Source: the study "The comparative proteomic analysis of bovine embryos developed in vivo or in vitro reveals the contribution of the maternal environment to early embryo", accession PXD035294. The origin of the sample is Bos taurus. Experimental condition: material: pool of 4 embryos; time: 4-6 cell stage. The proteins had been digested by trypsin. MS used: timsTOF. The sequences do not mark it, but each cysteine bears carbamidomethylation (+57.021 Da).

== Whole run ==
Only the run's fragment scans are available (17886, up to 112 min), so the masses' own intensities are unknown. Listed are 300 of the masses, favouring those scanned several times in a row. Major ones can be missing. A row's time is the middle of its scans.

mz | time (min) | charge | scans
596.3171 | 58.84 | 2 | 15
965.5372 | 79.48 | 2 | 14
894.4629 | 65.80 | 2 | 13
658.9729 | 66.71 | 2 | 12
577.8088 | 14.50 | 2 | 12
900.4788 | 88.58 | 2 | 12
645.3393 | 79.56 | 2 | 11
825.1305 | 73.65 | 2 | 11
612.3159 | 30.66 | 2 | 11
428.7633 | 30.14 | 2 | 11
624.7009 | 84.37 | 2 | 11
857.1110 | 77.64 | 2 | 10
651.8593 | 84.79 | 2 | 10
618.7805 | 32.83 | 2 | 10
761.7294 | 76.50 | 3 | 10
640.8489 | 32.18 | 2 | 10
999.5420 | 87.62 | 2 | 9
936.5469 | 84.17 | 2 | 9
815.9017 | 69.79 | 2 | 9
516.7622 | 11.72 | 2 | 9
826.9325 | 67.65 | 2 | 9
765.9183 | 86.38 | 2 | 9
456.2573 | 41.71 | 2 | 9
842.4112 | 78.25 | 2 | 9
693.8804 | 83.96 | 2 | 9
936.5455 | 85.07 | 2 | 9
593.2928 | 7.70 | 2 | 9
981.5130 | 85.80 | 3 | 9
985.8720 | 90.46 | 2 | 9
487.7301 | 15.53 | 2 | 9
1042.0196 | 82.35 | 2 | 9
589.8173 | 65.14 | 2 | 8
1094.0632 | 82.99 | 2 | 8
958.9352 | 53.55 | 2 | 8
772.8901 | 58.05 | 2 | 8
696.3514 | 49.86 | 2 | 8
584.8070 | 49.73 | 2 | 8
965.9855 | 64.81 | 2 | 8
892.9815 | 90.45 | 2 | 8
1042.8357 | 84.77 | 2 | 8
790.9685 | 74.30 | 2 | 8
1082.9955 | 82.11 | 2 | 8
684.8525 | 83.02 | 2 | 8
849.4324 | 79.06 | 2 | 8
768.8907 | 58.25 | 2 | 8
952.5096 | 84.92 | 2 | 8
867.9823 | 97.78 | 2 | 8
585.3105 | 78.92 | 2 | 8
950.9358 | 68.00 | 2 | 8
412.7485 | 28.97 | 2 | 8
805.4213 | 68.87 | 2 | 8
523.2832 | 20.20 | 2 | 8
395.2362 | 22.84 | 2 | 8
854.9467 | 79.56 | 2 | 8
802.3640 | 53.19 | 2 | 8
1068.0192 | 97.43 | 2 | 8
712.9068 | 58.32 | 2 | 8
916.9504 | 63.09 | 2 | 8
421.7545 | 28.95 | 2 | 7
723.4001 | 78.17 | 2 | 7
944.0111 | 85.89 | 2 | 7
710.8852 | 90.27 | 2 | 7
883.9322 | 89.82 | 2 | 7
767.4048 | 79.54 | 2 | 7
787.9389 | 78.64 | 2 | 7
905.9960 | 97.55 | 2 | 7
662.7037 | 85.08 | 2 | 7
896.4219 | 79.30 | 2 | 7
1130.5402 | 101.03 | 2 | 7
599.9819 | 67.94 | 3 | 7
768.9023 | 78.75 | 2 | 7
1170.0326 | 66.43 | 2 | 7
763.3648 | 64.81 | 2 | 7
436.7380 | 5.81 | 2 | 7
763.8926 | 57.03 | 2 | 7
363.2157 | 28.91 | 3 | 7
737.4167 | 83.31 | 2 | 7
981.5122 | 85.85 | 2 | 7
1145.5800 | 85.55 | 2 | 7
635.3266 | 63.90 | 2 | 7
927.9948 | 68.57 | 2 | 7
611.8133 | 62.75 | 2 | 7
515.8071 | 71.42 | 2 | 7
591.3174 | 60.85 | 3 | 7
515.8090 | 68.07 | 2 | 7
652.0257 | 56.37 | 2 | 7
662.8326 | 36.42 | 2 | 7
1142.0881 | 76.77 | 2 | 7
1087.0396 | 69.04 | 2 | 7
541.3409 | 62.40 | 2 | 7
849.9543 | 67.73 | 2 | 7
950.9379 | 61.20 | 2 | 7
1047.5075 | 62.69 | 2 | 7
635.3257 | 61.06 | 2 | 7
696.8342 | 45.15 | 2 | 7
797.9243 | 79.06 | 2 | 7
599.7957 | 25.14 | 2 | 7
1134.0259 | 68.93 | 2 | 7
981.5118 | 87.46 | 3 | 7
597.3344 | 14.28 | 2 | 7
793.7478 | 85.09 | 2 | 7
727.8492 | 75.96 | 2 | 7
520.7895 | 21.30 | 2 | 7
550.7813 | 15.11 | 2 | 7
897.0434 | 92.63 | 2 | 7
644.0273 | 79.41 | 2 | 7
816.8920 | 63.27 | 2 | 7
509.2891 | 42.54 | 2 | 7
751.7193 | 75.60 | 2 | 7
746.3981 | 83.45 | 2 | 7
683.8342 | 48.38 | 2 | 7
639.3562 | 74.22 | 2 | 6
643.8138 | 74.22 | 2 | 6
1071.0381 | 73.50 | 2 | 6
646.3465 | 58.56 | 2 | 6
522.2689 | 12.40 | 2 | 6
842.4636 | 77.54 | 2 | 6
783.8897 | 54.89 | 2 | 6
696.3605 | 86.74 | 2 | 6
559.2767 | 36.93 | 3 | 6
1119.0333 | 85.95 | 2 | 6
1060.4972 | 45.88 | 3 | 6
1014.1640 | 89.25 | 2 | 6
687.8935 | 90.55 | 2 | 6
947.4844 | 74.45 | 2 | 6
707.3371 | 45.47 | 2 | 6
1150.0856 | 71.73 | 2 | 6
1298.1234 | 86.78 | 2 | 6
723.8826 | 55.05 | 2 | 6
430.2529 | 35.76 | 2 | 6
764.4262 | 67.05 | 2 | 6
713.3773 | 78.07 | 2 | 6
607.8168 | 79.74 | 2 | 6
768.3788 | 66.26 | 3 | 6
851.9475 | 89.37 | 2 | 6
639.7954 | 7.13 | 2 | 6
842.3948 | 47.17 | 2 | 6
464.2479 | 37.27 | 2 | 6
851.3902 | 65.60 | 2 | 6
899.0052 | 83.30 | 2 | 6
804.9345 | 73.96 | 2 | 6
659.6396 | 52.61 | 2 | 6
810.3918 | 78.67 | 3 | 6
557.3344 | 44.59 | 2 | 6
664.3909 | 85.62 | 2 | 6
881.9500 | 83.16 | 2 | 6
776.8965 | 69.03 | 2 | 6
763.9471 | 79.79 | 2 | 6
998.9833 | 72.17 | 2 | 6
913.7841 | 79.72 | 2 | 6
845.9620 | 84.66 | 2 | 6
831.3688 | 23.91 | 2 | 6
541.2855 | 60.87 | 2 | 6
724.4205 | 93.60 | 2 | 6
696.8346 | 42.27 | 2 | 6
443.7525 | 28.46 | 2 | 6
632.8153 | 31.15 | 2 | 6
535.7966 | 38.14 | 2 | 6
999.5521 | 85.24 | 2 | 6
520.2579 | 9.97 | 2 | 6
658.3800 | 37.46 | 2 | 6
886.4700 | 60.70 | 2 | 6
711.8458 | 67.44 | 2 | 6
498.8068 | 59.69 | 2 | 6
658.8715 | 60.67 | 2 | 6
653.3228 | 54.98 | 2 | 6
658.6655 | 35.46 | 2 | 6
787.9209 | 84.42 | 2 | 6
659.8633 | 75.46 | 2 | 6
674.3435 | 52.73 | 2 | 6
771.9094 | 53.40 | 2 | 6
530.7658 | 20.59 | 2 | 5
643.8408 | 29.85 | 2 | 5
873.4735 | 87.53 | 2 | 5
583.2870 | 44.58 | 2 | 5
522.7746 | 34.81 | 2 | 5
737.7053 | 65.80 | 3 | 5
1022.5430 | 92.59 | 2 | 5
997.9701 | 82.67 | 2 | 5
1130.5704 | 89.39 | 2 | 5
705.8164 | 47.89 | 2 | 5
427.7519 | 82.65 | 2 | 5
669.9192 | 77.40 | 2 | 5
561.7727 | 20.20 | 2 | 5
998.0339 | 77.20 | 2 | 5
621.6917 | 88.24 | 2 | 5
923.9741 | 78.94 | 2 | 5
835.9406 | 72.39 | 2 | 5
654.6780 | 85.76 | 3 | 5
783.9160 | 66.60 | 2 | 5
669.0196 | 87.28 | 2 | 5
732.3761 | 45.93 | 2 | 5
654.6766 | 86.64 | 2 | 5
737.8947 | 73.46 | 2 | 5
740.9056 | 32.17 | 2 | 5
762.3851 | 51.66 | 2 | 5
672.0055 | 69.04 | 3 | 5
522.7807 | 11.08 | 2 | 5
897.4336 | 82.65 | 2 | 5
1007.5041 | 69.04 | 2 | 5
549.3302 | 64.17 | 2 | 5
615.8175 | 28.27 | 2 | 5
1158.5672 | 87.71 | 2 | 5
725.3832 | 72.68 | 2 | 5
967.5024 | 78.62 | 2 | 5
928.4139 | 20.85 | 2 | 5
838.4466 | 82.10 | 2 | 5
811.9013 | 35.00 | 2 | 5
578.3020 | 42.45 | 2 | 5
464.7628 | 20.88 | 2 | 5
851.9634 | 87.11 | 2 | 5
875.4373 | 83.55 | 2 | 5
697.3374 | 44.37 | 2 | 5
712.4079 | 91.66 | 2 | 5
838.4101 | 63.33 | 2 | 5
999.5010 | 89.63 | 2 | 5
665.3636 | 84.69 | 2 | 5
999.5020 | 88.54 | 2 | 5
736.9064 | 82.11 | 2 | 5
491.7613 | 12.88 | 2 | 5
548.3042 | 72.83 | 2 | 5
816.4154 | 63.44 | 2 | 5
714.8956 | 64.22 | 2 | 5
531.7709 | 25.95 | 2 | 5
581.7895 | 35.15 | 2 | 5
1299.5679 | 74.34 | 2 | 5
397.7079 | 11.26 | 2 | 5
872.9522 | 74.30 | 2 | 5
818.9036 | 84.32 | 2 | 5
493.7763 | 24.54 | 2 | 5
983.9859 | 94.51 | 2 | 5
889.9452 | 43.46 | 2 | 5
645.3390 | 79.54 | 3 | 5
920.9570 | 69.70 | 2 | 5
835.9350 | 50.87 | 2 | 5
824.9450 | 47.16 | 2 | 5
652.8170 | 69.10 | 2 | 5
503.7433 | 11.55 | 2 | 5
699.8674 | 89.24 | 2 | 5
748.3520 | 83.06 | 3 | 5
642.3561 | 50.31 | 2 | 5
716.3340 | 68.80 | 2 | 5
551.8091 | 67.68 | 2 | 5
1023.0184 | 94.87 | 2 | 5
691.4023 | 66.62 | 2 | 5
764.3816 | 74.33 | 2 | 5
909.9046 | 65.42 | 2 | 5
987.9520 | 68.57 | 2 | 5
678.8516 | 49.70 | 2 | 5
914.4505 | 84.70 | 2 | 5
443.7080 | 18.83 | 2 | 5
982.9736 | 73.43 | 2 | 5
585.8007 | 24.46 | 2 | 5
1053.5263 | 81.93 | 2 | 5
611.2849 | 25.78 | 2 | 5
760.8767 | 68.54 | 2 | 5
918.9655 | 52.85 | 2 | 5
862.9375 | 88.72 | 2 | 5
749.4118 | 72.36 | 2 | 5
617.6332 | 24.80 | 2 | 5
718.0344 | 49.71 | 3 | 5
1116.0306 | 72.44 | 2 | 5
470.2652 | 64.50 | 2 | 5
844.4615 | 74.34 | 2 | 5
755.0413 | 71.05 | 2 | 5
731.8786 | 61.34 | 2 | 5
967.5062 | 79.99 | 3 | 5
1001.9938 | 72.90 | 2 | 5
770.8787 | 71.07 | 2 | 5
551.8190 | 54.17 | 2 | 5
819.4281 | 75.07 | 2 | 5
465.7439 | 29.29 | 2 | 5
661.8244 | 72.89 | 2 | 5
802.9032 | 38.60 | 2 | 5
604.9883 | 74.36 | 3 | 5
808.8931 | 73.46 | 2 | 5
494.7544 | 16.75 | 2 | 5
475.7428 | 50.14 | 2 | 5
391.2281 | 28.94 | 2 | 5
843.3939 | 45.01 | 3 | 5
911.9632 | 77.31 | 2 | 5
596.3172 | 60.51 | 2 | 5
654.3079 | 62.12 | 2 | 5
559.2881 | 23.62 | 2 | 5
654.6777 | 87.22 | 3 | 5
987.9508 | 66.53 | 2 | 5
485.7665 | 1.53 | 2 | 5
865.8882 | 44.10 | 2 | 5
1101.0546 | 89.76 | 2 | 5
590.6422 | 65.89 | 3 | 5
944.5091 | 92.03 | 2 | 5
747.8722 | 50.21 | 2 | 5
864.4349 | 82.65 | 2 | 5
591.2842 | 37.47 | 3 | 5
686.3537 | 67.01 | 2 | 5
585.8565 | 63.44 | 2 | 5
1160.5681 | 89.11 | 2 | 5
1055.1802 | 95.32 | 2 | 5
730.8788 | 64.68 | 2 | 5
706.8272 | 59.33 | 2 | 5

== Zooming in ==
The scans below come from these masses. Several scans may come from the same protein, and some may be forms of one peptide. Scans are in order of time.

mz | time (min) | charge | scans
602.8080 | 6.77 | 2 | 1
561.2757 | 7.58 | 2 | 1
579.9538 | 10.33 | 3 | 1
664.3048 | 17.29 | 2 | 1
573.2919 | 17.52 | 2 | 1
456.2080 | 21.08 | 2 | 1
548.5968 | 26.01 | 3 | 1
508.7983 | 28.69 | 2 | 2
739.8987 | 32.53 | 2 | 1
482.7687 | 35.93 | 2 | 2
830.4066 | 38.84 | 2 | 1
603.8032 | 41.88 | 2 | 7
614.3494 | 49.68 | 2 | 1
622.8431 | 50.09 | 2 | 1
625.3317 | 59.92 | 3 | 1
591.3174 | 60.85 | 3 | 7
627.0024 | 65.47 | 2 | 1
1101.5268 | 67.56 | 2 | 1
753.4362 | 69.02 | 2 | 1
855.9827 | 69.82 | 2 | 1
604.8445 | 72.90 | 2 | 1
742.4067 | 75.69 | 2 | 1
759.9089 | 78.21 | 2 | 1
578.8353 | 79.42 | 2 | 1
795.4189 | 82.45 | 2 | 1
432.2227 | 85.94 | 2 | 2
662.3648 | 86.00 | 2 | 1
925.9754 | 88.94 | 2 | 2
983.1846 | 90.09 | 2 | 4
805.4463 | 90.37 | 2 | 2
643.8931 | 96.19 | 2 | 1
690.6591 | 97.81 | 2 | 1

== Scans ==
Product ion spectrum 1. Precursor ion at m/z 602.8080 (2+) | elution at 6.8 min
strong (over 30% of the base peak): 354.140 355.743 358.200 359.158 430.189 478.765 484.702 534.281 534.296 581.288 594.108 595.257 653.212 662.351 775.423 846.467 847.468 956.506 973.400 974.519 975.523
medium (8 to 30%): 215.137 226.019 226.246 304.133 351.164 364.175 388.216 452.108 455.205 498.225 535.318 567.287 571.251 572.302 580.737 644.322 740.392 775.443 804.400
Best hit: TEQALQASQTK (confidence 0.99)
Peak annotations: 358.200: y3-H2O, 359.158: b3, 388.216: y7 2+, 430.189: b4, 478.765: y9-H2O 2+, 534.281: y5, 644.322: y6-H2O, 662.351: y6, 775.423: y7, 846.467: y8, 847.468: y8 iso1, 956.506: y9-H2O, 974.519: y9

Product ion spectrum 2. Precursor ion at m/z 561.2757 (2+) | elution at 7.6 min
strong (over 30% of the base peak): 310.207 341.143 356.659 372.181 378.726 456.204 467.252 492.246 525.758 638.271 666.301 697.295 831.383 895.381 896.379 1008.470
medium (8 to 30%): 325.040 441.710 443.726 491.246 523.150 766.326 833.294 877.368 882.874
Best hit: LIEQM(ox)TENK (confidence 0.99)
Peak annotations: 372.181: y3-H2O, 467.252: b4-NH3, 491.246: y4, 638.271: y5, 766.326: y6, 831.383: y7-CH4SO, 877.368: y7-H2O, 895.381: y7, 1008.470: y8

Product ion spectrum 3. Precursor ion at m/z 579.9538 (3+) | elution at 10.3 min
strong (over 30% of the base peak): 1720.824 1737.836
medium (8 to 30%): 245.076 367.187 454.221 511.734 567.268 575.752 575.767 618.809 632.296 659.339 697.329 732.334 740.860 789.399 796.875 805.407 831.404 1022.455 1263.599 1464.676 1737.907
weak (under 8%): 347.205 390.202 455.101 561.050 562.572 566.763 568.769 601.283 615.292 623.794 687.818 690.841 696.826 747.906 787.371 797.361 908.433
Best hit: EDLQRQHDQLEAQK (confidence 0.99)
Peak annotations: 245.076: b2, 454.221: b7 2+, 511.734: b8 2+, 566.763: b9-H2O 2+, 575.767: b9 2+, 623.794: b10-NH3 2+, 632.296: b10 2+, 687.818: b11-H2O 2+, 690.841: y11 2+, 696.826: b11 2+, 697.329: b11 2+ iso1, 732.334: b12 2+, 787.371: b13-H2O 2+, 831.404: y7, 1022.455: b8, 1263.599: b10, 1737.836: precursor

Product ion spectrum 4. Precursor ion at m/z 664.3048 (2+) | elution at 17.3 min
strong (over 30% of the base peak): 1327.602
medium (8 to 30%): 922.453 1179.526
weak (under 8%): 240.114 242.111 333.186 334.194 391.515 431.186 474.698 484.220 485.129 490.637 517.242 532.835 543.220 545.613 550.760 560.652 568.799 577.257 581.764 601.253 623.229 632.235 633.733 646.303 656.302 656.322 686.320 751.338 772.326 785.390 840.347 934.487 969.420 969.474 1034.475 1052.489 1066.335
Best hit: FEEHVESHWK (confidence 0.90)
Peak annotations: 333.186: y2, 517.242: y8-H2O 2+, 543.220: b4, 581.764: y9-H2O 2+, 686.320: y5, 785.390: y6, 840.347: b7-H2O, 922.453: y7, 1034.475: y8-NH3, 1327.602: precursor

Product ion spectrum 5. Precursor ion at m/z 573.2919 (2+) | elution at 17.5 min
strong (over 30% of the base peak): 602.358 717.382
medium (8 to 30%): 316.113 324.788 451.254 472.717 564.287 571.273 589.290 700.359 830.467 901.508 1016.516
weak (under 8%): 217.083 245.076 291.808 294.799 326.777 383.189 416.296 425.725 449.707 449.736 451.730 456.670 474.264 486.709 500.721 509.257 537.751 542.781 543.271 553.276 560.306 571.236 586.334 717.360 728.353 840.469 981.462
Best hit: EDAIDGERLK (confidence 0.99)
Peak annotations: 217.083: a2, 245.076: b2, 316.113: b3, 416.296: y3, 451.254: y8 2+, 564.287: precursor-H2O 2+, 602.358: y5, 700.359: y6-NH3, 717.382: y6, 830.467: y7, 901.508: y8, 981.462: b9-H2O

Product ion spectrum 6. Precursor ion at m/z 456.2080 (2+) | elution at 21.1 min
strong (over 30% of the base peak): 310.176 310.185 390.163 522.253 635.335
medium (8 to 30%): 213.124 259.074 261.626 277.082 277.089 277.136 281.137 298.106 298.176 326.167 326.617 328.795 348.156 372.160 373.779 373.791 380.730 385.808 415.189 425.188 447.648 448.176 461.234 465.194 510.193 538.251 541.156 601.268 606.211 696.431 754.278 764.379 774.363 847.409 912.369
Best hit: M(ox)ELPDYK (confidence 0.95)
Peak annotations: 259.074: b2-H2O, 261.626: y4 2+, 277.082: b2, 310.176: y2, 326.167: b3-CH4SO, 372.160: b3-H2O, 390.163: b3, 522.253: y4, 635.335: y5, 764.379: y6

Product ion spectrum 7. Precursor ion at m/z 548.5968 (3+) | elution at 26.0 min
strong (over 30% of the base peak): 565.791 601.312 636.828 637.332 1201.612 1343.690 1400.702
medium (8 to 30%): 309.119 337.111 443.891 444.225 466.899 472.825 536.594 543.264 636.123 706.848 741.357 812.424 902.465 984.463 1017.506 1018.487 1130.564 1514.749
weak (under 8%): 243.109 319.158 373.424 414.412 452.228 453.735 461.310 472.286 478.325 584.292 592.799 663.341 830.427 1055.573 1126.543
Best hit: ENGAAALDGRLQEGDK (confidence 0.90)
Peak annotations: 243.109: int. NGA, 319.158: y3, 565.791: y10 2+, 592.799: y11-NH3 2+, 601.312: y11 2+, 636.828: y12 2+, 637.332: y12 2+ iso1, 663.341: y13-H2O 2+, 902.465: y8, 1017.506: y9, 1130.564: y10, 1201.612: y11, 1343.690: y13, 1400.702: y14, 1514.749: y15

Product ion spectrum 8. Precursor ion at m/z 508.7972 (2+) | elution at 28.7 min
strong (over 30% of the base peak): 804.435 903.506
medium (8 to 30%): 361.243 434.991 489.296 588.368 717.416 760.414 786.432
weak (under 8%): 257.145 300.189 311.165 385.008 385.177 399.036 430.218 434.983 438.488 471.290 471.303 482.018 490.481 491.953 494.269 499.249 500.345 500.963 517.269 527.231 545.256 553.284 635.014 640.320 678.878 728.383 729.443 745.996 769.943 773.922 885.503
Best hit: LVSEVQTLK (confidence 0.99)
Peak annotations: 300.189: b3, 361.243: y3, 471.290: y4-H2O, 489.296: y4, 588.368: y5, 717.416: y6, 786.432: y7-H2O, 804.435: y7, 885.503: y8-H2O, 903.506: y8

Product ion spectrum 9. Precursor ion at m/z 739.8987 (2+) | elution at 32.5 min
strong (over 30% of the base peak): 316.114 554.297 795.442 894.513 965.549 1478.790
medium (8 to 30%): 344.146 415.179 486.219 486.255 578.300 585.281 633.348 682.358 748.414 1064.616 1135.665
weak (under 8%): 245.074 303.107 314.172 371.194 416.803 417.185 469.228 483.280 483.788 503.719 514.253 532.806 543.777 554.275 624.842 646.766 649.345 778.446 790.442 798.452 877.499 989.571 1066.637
Best hit: VDEAVAVLQAHQAK (confidence 0.99)
Peak annotations: 245.074: int. DE, 316.114: int. DEA, 344.146: b3, 371.194: int. EAVA, 415.179: b4, 483.280: y9 2+, 486.255: a5, 514.253: b5, 532.806: y10 2+, 554.297: y5, 585.281: b6, 682.358: y6, 795.442: y7, 877.499: y8-NH3, 894.513: y8, 965.549: y9, 1064.616: y10, 1135.665: y11, 1478.790: precursor

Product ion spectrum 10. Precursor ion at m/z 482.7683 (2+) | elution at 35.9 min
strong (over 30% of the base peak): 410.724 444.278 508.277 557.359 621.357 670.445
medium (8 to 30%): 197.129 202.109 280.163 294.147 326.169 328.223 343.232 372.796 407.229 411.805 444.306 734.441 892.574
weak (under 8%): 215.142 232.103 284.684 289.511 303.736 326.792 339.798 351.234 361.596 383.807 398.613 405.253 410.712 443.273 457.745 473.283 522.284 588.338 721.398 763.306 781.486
Best hit: ETLITIM(ox)K (confidence 0.99)
Peak annotations: 294.147: y2, 326.169: b3-H2O, 328.223: int. TLI, 343.232: y3-CH4SO, 407.229: y3, 444.278: y4-CH4SO, 508.277: y4, 557.359: y5-CH4SO, 621.357: y5, 670.445: y6-CH4SO, 734.441: y6

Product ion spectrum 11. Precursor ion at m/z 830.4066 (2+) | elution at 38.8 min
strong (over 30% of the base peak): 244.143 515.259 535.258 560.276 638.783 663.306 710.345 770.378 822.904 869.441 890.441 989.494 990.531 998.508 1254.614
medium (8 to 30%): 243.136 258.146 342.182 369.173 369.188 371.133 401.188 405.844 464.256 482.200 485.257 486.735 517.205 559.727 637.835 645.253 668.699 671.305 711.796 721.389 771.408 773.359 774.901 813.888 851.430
Best hit: LEYHQVVQQMEQK (confidence 0.99)
Peak annotations: 243.136: b2, 258.146: y2-NH3, 464.256: int. HQVV, 486.735: y8-NH3 2+, 517.205: int. QQME, 535.258: y4, 663.306: y5, 671.305: b5, 770.378: b6, 773.359: y6-H2O, 851.430: b7-H2O, 869.441: b7, 890.441: y7, 989.494: y8, 1254.614: y10

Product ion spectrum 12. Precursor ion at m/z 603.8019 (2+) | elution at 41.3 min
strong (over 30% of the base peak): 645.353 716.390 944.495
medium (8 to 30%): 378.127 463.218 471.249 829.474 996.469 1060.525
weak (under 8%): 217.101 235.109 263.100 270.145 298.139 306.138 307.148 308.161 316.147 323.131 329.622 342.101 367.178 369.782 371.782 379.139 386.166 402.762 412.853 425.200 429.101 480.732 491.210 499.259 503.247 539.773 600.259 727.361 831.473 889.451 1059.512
Best hit: FDDIAGQELAK (confidence 0.99)
Peak annotations: 235.109: a2, 263.100: b2, 378.127: b3, 386.166: int. AGQE, 463.218: a4, 491.210: b4, 645.353: y6, 716.390: y7, 829.474: y8, 944.495: y9, 1059.512: y10

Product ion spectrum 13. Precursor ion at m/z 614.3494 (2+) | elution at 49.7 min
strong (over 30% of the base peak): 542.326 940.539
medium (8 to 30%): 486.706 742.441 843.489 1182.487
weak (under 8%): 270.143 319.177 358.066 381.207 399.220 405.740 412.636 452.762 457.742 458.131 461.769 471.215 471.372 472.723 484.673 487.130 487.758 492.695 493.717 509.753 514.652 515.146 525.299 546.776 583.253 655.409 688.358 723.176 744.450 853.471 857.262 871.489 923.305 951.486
Best hit: STVPTSLPNLAK (confidence 0.90)
Peak annotations: 270.143: b3-H2O, 399.220: int. TVPT, 461.769: y9-H2O 2+, 525.299: y5-NH3, 542.326: y5, 655.409: y6, 742.441: y7, 843.489: y8, 940.539: y9

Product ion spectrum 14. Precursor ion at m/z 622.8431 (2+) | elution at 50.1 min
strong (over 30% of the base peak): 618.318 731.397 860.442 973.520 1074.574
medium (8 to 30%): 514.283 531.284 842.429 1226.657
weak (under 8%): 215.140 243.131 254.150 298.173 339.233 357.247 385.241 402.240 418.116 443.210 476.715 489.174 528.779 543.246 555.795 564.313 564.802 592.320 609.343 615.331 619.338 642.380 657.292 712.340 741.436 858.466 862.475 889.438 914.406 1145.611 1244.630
Best hit: AVAMVMKEIPR (confidence 0.65)
Peak annotations: 528.779: y9-H2O 2+, 731.397: b7, 842.429: b8-H2O, 860.442: b8, 973.520: b9, 1074.574: y9

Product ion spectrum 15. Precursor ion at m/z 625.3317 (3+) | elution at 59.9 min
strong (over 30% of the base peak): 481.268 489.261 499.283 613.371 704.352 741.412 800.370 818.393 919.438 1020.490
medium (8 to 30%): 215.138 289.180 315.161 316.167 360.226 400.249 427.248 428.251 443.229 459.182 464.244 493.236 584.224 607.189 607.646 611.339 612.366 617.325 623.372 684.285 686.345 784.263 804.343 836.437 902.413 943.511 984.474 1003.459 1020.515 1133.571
Best hit: SVQLAIEITTNSQEAAAK (confidence 0.99)
Peak annotations: 215.138: int. IT, 289.180: y3, 315.161: b3, 360.226: y4, 400.249: a4, 427.248: int. LAIE, 428.251: b4, 459.182: int. NSQE, 481.268: b5-H2O, 489.261: y5, 499.283: b5, 612.366: b6, 617.325: y6, 686.345: y7-H2O, 704.352: y7, 741.412: b7, 800.370: y8-H2O, 818.393: y8, 902.413: y9-NH3, 919.438: y9, 1003.459: y10-NH3, 1020.490: y10, 1133.571: y11

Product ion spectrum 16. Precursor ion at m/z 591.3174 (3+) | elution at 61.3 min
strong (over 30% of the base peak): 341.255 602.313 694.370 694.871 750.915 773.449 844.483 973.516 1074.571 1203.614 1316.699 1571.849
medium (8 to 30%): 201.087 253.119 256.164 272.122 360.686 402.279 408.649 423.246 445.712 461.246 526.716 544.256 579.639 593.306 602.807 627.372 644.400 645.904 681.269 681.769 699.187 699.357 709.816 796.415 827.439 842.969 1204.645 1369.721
Best hit: AEALAIETEAELERVK (confidence 0.99)
Peak annotations: 201.087: b2, 256.164: int. ALA, 272.122: b3, 402.279: y3, 593.306: y10-H2O 2+, 602.313: y10 2+, 627.372: y5-NH3, 644.400: y5, 694.370: y12 2+, 694.871: y12 2+ iso1, 750.915: y13 2+, 773.449: y6, 844.483: y7, 973.516: y8, 1074.571: y9, 1203.614: y10, 1316.699: y11, 1369.721: y12-H2O, 1571.849: y14

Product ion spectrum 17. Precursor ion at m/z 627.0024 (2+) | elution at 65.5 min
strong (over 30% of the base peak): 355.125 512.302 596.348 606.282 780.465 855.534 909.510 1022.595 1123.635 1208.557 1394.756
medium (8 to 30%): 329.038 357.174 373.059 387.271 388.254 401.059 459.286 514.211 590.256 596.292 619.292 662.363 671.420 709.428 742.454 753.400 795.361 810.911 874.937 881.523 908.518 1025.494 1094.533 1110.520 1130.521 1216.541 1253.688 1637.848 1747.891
Best hit: no confident match

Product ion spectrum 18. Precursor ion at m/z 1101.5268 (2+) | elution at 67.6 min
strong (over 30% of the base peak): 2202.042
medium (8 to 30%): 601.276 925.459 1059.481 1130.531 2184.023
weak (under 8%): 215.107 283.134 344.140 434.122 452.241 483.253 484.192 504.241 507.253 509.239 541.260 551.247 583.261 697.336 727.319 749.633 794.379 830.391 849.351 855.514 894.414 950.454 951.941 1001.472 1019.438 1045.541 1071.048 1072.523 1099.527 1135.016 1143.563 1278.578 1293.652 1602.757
Best hit: TVVDEGPQVFAPLSEENENK (confidence 0.90)
Peak annotations: 504.241: y4, 583.261: b6-H2O, 601.276: b6, 849.351: y7, 894.414: y16 2+, 925.459: b9, 951.941: y17 2+, 1001.472: y18 2+, 1059.481: y9, 1072.523: b10, 1130.531: y10, 1143.563: b11, 2202.042: precursor

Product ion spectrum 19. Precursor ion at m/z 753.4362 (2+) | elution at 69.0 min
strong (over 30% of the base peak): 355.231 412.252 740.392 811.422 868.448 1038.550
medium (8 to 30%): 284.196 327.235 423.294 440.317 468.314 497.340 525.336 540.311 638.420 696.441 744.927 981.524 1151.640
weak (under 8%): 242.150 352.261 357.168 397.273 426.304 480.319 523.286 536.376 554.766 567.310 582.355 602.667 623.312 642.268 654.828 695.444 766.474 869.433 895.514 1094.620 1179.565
Best hit: ALGLLGLGAEAQPPAK (confidence 0.99)
Peak annotations: 242.150: b3, 284.196: int. LGL, 327.235: a4, 355.231: b4, 412.252: y4, 440.317: a5, 468.314: b5, 497.340: a6, 523.286: y5-NH3, 525.336: b6, 540.311: y5, 567.310: y12-H2O 2+, 638.420: b7, 695.444: b8, 740.392: y7, 744.927: precursor-NH3 2+, 766.474: b9, 811.422: y8, 868.448: y9, 895.514: b10, 981.524: y10, 1038.550: y11, 1094.620: b12, 1151.640: y12

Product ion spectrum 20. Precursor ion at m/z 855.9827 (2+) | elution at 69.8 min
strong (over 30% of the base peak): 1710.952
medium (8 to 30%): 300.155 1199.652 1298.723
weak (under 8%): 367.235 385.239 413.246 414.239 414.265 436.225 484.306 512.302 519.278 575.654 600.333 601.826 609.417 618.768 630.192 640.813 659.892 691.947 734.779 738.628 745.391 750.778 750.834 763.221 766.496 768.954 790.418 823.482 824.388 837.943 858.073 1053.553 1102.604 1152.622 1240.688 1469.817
Best hit: ELGIVPTVIRDEELK (confidence 0.90)
Peak annotations: 300.155: b3, 367.235: int. GIVP, 413.246: b4, 512.302: b5, 600.333: y10 2+, 1102.604: y9, 1199.652: y10, 1298.723: y11, 1710.952: precursor

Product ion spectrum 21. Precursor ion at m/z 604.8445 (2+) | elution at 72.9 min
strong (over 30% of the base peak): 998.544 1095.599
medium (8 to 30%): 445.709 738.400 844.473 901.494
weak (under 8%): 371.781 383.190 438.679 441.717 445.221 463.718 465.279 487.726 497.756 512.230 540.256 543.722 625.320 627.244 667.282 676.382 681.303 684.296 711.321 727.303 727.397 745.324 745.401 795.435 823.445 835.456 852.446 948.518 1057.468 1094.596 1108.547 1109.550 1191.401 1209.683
Best hit: LPPGVEELLNK (confidence 0.99)
Peak annotations: 383.190: int. PGVE, 512.230: int. PGVEE, 625.320: int. PGVEEL, 727.397: y6-H2O, 745.401: y6, 835.456: b8, 844.473: y7, 901.494: y8, 998.544: y9, 1095.599: y10

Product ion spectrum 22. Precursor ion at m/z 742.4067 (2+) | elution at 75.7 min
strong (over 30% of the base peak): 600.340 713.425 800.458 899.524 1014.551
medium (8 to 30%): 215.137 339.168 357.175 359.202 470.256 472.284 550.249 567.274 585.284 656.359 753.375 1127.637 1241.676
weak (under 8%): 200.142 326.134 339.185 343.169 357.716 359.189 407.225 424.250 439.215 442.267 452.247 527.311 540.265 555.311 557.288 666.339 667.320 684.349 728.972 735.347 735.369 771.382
Best hit: ELNLDVSIQLPSR (confidence 0.99)
Peak annotations: 215.137: a2, 339.168: b3-H2O, 357.175: b3, 359.202: y3, 452.247: b4-H2O, 470.256: b4, 472.284: y4, 555.311: y10-H2O 2+, 557.288: a5, 567.274: b5-H2O, 585.284: b5, 600.340: y5, 656.359: a6, 666.339: b6-H2O, 667.320: b6-NH3, 684.349: b6, 713.425: y6, 753.375: b7-H2O, 771.382: b7, 800.458: y7, 899.524: y8, 1014.551: y9, 1127.637: y10, 1241.676: y11

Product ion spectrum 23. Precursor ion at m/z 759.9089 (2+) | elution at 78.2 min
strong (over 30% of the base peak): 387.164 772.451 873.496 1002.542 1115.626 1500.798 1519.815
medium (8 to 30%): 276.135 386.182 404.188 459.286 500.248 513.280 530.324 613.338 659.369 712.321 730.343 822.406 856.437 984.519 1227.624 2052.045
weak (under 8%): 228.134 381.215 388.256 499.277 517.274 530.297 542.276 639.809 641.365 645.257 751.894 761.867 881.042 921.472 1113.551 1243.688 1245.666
Best hit: QFQLETLEAALQK (confidence 0.99)
Peak annotations: 276.135: b2, 386.182: b3-H2O, 387.164: b3-NH3, 388.256: y3, 404.188: b3, 459.286: y4, 500.248: b4-NH3, 517.274: b4, 530.324: y5, 613.338: y11-H2O 2+, 641.365: y6-H2O, 659.369: y6, 730.343: b6-NH3, 772.451: y7, 873.496: y8, 984.519: y9-H2O, 1002.542: y9, 1113.551: b10-H2O, 1115.626: y10, 1227.624: b11-NH3, 1243.688: y11

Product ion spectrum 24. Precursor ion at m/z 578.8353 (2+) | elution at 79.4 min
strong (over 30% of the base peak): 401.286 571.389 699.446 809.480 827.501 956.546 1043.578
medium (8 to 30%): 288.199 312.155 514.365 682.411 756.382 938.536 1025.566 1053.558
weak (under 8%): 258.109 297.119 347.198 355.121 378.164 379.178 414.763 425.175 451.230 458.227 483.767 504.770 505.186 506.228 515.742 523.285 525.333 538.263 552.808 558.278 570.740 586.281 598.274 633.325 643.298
Best hit: LSEQQGLLLR (confidence 0.99)
Peak annotations: 258.109: int. EQ, 288.199: y2, 312.155: b3-H2O, 401.286: y3, 458.227: b4, 514.365: y4, 571.389: y5, 586.281: b5, 643.298: b6, 682.411: y6-NH3, 699.446: y6, 756.382: b7, 827.501: y7, 938.536: y8-H2O, 956.546: y8, 1025.566: y9-H2O, 1043.578: y9

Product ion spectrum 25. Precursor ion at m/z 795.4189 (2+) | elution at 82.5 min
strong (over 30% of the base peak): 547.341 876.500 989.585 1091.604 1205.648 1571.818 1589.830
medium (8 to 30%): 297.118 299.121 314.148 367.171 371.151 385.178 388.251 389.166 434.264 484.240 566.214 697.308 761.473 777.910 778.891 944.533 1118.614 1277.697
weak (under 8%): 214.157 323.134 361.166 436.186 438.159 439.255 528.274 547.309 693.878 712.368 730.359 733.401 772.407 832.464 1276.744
Best hit: QGQASELDTLLSSLK (confidence 0.99)
Peak annotations: 297.118: b3-NH3, 314.148: b3, 367.171: b4-H2O, 385.178: b4, 434.264: y4, 547.341: y5, 693.878: y13-H2O 2+, 697.308: b7-NH3, 761.473: y7, 876.500: y8, 989.585: y9, 1118.614: y10, 1205.648: y11, 1589.830: precursor

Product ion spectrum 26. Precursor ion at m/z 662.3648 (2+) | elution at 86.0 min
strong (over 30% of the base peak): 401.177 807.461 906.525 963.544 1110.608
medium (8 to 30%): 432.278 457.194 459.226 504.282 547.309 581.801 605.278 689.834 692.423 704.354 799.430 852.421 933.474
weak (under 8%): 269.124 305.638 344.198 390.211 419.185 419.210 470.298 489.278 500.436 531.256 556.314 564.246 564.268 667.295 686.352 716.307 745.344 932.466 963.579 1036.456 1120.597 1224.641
Best hit: VNFGVDFLTAIK (confidence 0.99)
Peak annotations: 401.177: b4-NH3, 419.185: int. FGVD, 432.278: y4, 547.309: y10-NH3 2+, 692.423: y6, 807.461: y7, 906.525: y8, 963.544: y9, 1110.608: y10, 1224.641: y11

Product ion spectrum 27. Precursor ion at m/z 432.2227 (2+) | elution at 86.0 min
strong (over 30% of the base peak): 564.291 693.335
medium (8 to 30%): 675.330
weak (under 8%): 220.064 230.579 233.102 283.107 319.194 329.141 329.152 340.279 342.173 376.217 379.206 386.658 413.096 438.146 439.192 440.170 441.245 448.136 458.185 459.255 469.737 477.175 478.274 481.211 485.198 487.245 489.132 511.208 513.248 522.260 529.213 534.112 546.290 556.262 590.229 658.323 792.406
Best hit: AVESTGTAK (confidence 0.99)
Peak annotations: 319.194: y3, 376.217: y4, 459.255: y5-H2O, 546.290: y6-H2O, 564.291: y6, 675.330: y7-H2O, 693.335: y7, 792.406: y8

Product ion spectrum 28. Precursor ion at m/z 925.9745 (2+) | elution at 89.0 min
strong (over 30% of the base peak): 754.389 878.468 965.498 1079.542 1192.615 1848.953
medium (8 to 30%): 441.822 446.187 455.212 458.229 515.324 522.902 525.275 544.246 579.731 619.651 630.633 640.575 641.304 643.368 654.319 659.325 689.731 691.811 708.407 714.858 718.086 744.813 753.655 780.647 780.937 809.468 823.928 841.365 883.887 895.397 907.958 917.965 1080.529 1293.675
Best hit: VSELETLNSSFENLLR (confidence 0.90)
Peak annotations: 515.324: y4, 641.304: b6-H2O, 659.325: b6, 754.389: b7-H2O, 823.928: y14-H2O 2+, 878.468: y7, 965.498: y8, 1079.542: y9, 1192.615: y10, 1293.675: y11

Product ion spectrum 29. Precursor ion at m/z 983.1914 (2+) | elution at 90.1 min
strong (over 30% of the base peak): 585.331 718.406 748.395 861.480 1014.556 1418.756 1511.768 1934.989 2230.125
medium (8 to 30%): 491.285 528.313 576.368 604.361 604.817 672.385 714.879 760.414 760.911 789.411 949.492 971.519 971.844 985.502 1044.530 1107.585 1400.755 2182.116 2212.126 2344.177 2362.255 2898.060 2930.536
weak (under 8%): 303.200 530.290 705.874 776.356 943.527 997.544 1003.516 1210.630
Best hit: none found

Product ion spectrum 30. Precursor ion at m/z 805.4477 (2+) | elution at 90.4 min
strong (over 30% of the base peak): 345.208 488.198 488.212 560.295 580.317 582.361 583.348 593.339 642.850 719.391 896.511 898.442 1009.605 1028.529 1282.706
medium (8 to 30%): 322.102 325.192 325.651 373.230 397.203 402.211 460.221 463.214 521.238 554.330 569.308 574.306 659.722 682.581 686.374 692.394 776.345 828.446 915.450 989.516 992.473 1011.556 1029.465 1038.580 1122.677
Best hit: DVLCLINSIPLPQK (confidence 0.90)
Peak annotations: 460.221: a4, 488.212: b4, 582.361: y5, 896.511: y8, 915.450: b8, 1028.529: b9, 1122.677: y10, 1282.706: y11

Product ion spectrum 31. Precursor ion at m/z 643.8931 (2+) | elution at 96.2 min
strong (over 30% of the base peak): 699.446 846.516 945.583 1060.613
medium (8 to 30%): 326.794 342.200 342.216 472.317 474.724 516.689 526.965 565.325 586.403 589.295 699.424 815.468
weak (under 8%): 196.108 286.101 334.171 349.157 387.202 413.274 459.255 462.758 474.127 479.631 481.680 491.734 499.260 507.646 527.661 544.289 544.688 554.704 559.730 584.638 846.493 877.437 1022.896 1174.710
Best hit: ILDVFNIILAR (confidence 0.99)
Peak annotations: 342.200: b3, 342.216: y3-NH3, 472.317: y4, 699.446: y6, 815.468: b7, 846.516: y7, 945.583: y8, 1060.613: y9

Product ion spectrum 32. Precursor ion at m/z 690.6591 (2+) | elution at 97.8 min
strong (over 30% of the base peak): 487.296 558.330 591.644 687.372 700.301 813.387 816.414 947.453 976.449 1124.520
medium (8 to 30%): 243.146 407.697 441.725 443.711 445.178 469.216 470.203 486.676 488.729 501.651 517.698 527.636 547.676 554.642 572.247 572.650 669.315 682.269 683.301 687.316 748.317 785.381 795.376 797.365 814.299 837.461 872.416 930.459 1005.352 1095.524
Best hit: none found

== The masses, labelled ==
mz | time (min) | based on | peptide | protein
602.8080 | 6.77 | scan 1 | TEQALQASQTK | CENPF
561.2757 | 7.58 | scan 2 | LIEQM(ox)TENK | RINT1
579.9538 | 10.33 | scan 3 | EDLQRQHDQLEAQK | NUCB2
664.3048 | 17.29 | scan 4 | FEEHVESHWK | TAX1BP1
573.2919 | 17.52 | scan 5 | EDAIDGERLK | C3
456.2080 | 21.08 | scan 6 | M(ox)ELPDYK | NDUFB3
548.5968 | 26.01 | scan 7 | ENGAAALDGRLQEGDK | SYNJ2BP
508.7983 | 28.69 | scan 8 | LVSEVQTLK | TAX1BP1
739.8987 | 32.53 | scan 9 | VDEAVAVLQAHQAK | PABPC1
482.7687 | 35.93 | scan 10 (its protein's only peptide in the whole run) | ETLITIM(ox)K | SCG3 (rests on one peptide)
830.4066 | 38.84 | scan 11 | LEYHQVVQQMEQK | NUCB2
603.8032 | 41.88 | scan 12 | FDDIAGQELAK | SPAST
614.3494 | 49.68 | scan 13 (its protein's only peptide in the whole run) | STVPTSLPNLAK | Notch2 (rests on one peptide)
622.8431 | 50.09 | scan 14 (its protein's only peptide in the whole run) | AVAMVMKEIPR (uncertain) | PEX5L, if the peptide is right (rests on one peptide)
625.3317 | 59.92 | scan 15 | SVQLAIEITTNSQEAAAK | a variant or close relative of MVP
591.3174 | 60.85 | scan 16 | AEALAIETEAELERVK | MVP
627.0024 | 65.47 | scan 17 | no label | -
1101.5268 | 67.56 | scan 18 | TVVDEGPQVFAPLSEENENK | ZW10
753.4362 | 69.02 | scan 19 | ALGLLGLGAEAQPPAK | MVP
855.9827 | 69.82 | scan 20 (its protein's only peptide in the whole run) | ELGIVPTVIRDEELK | NPEPL1 (rests on one peptide)
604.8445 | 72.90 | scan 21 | LPPGVEELLNK | MVP
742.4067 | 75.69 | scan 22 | ELNLDVSIQLPSR | C3
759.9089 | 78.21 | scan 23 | QFQLETLEAALQK | CENPF
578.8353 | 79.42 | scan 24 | LSEQQGLLLR | MVP
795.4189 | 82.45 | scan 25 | QGQASELDTLLSSLK | CENPF
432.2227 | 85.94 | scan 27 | AVESTGTAK | MVP
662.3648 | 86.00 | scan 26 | VNFGVDFLTAIK | TBCE
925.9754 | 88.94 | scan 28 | VSELETLNSSFENLLR | CENPF
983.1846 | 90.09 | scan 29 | no label | -
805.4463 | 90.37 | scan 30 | DVLCLINSIPLPQK | VPS13C
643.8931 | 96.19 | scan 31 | ILDVFNIILAR | VPS13C
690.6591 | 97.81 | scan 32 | no label | -

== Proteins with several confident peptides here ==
- Scans 1, 23, 25 and 28: 4 peptides of Centromere protein F (CENPF, A0AAA9SYD6). These scans cover residues 38-50, 508-518, 2231-2245 and 2416-2431 of its 3304 residues.
- Scans 3 and 11: 2 peptides of Nucleobindin 2 (NUCB2, F6Q8A8). These scans cover residues 387-413 of its 429 residues.
- Scans 4 and 8: 2 peptides of Tax1-binding protein 1 homolog (TAX1BP1, Q2KJE0). These scans cover residues 297-305 and 774-783 of its 817 residues.
- Scans 5 and 22: 2 peptides of Complement C3 (C3, Q2UVX4). These scans cover residues 991-1000 and 1290-1302 of its 1661 residues.
- Scans 15, 16, 19, 21, 24 and 27: 6 peptides of Major vault protein (MVP, Q3SYU9) or of its close relatives.
- Scans 30 and 31: 2 peptides of Vacuolar protein sorting 13 homolog C (VPS13C, E1BPX1). These scans cover residues 435-445 and 824-837 of its 3753 residues.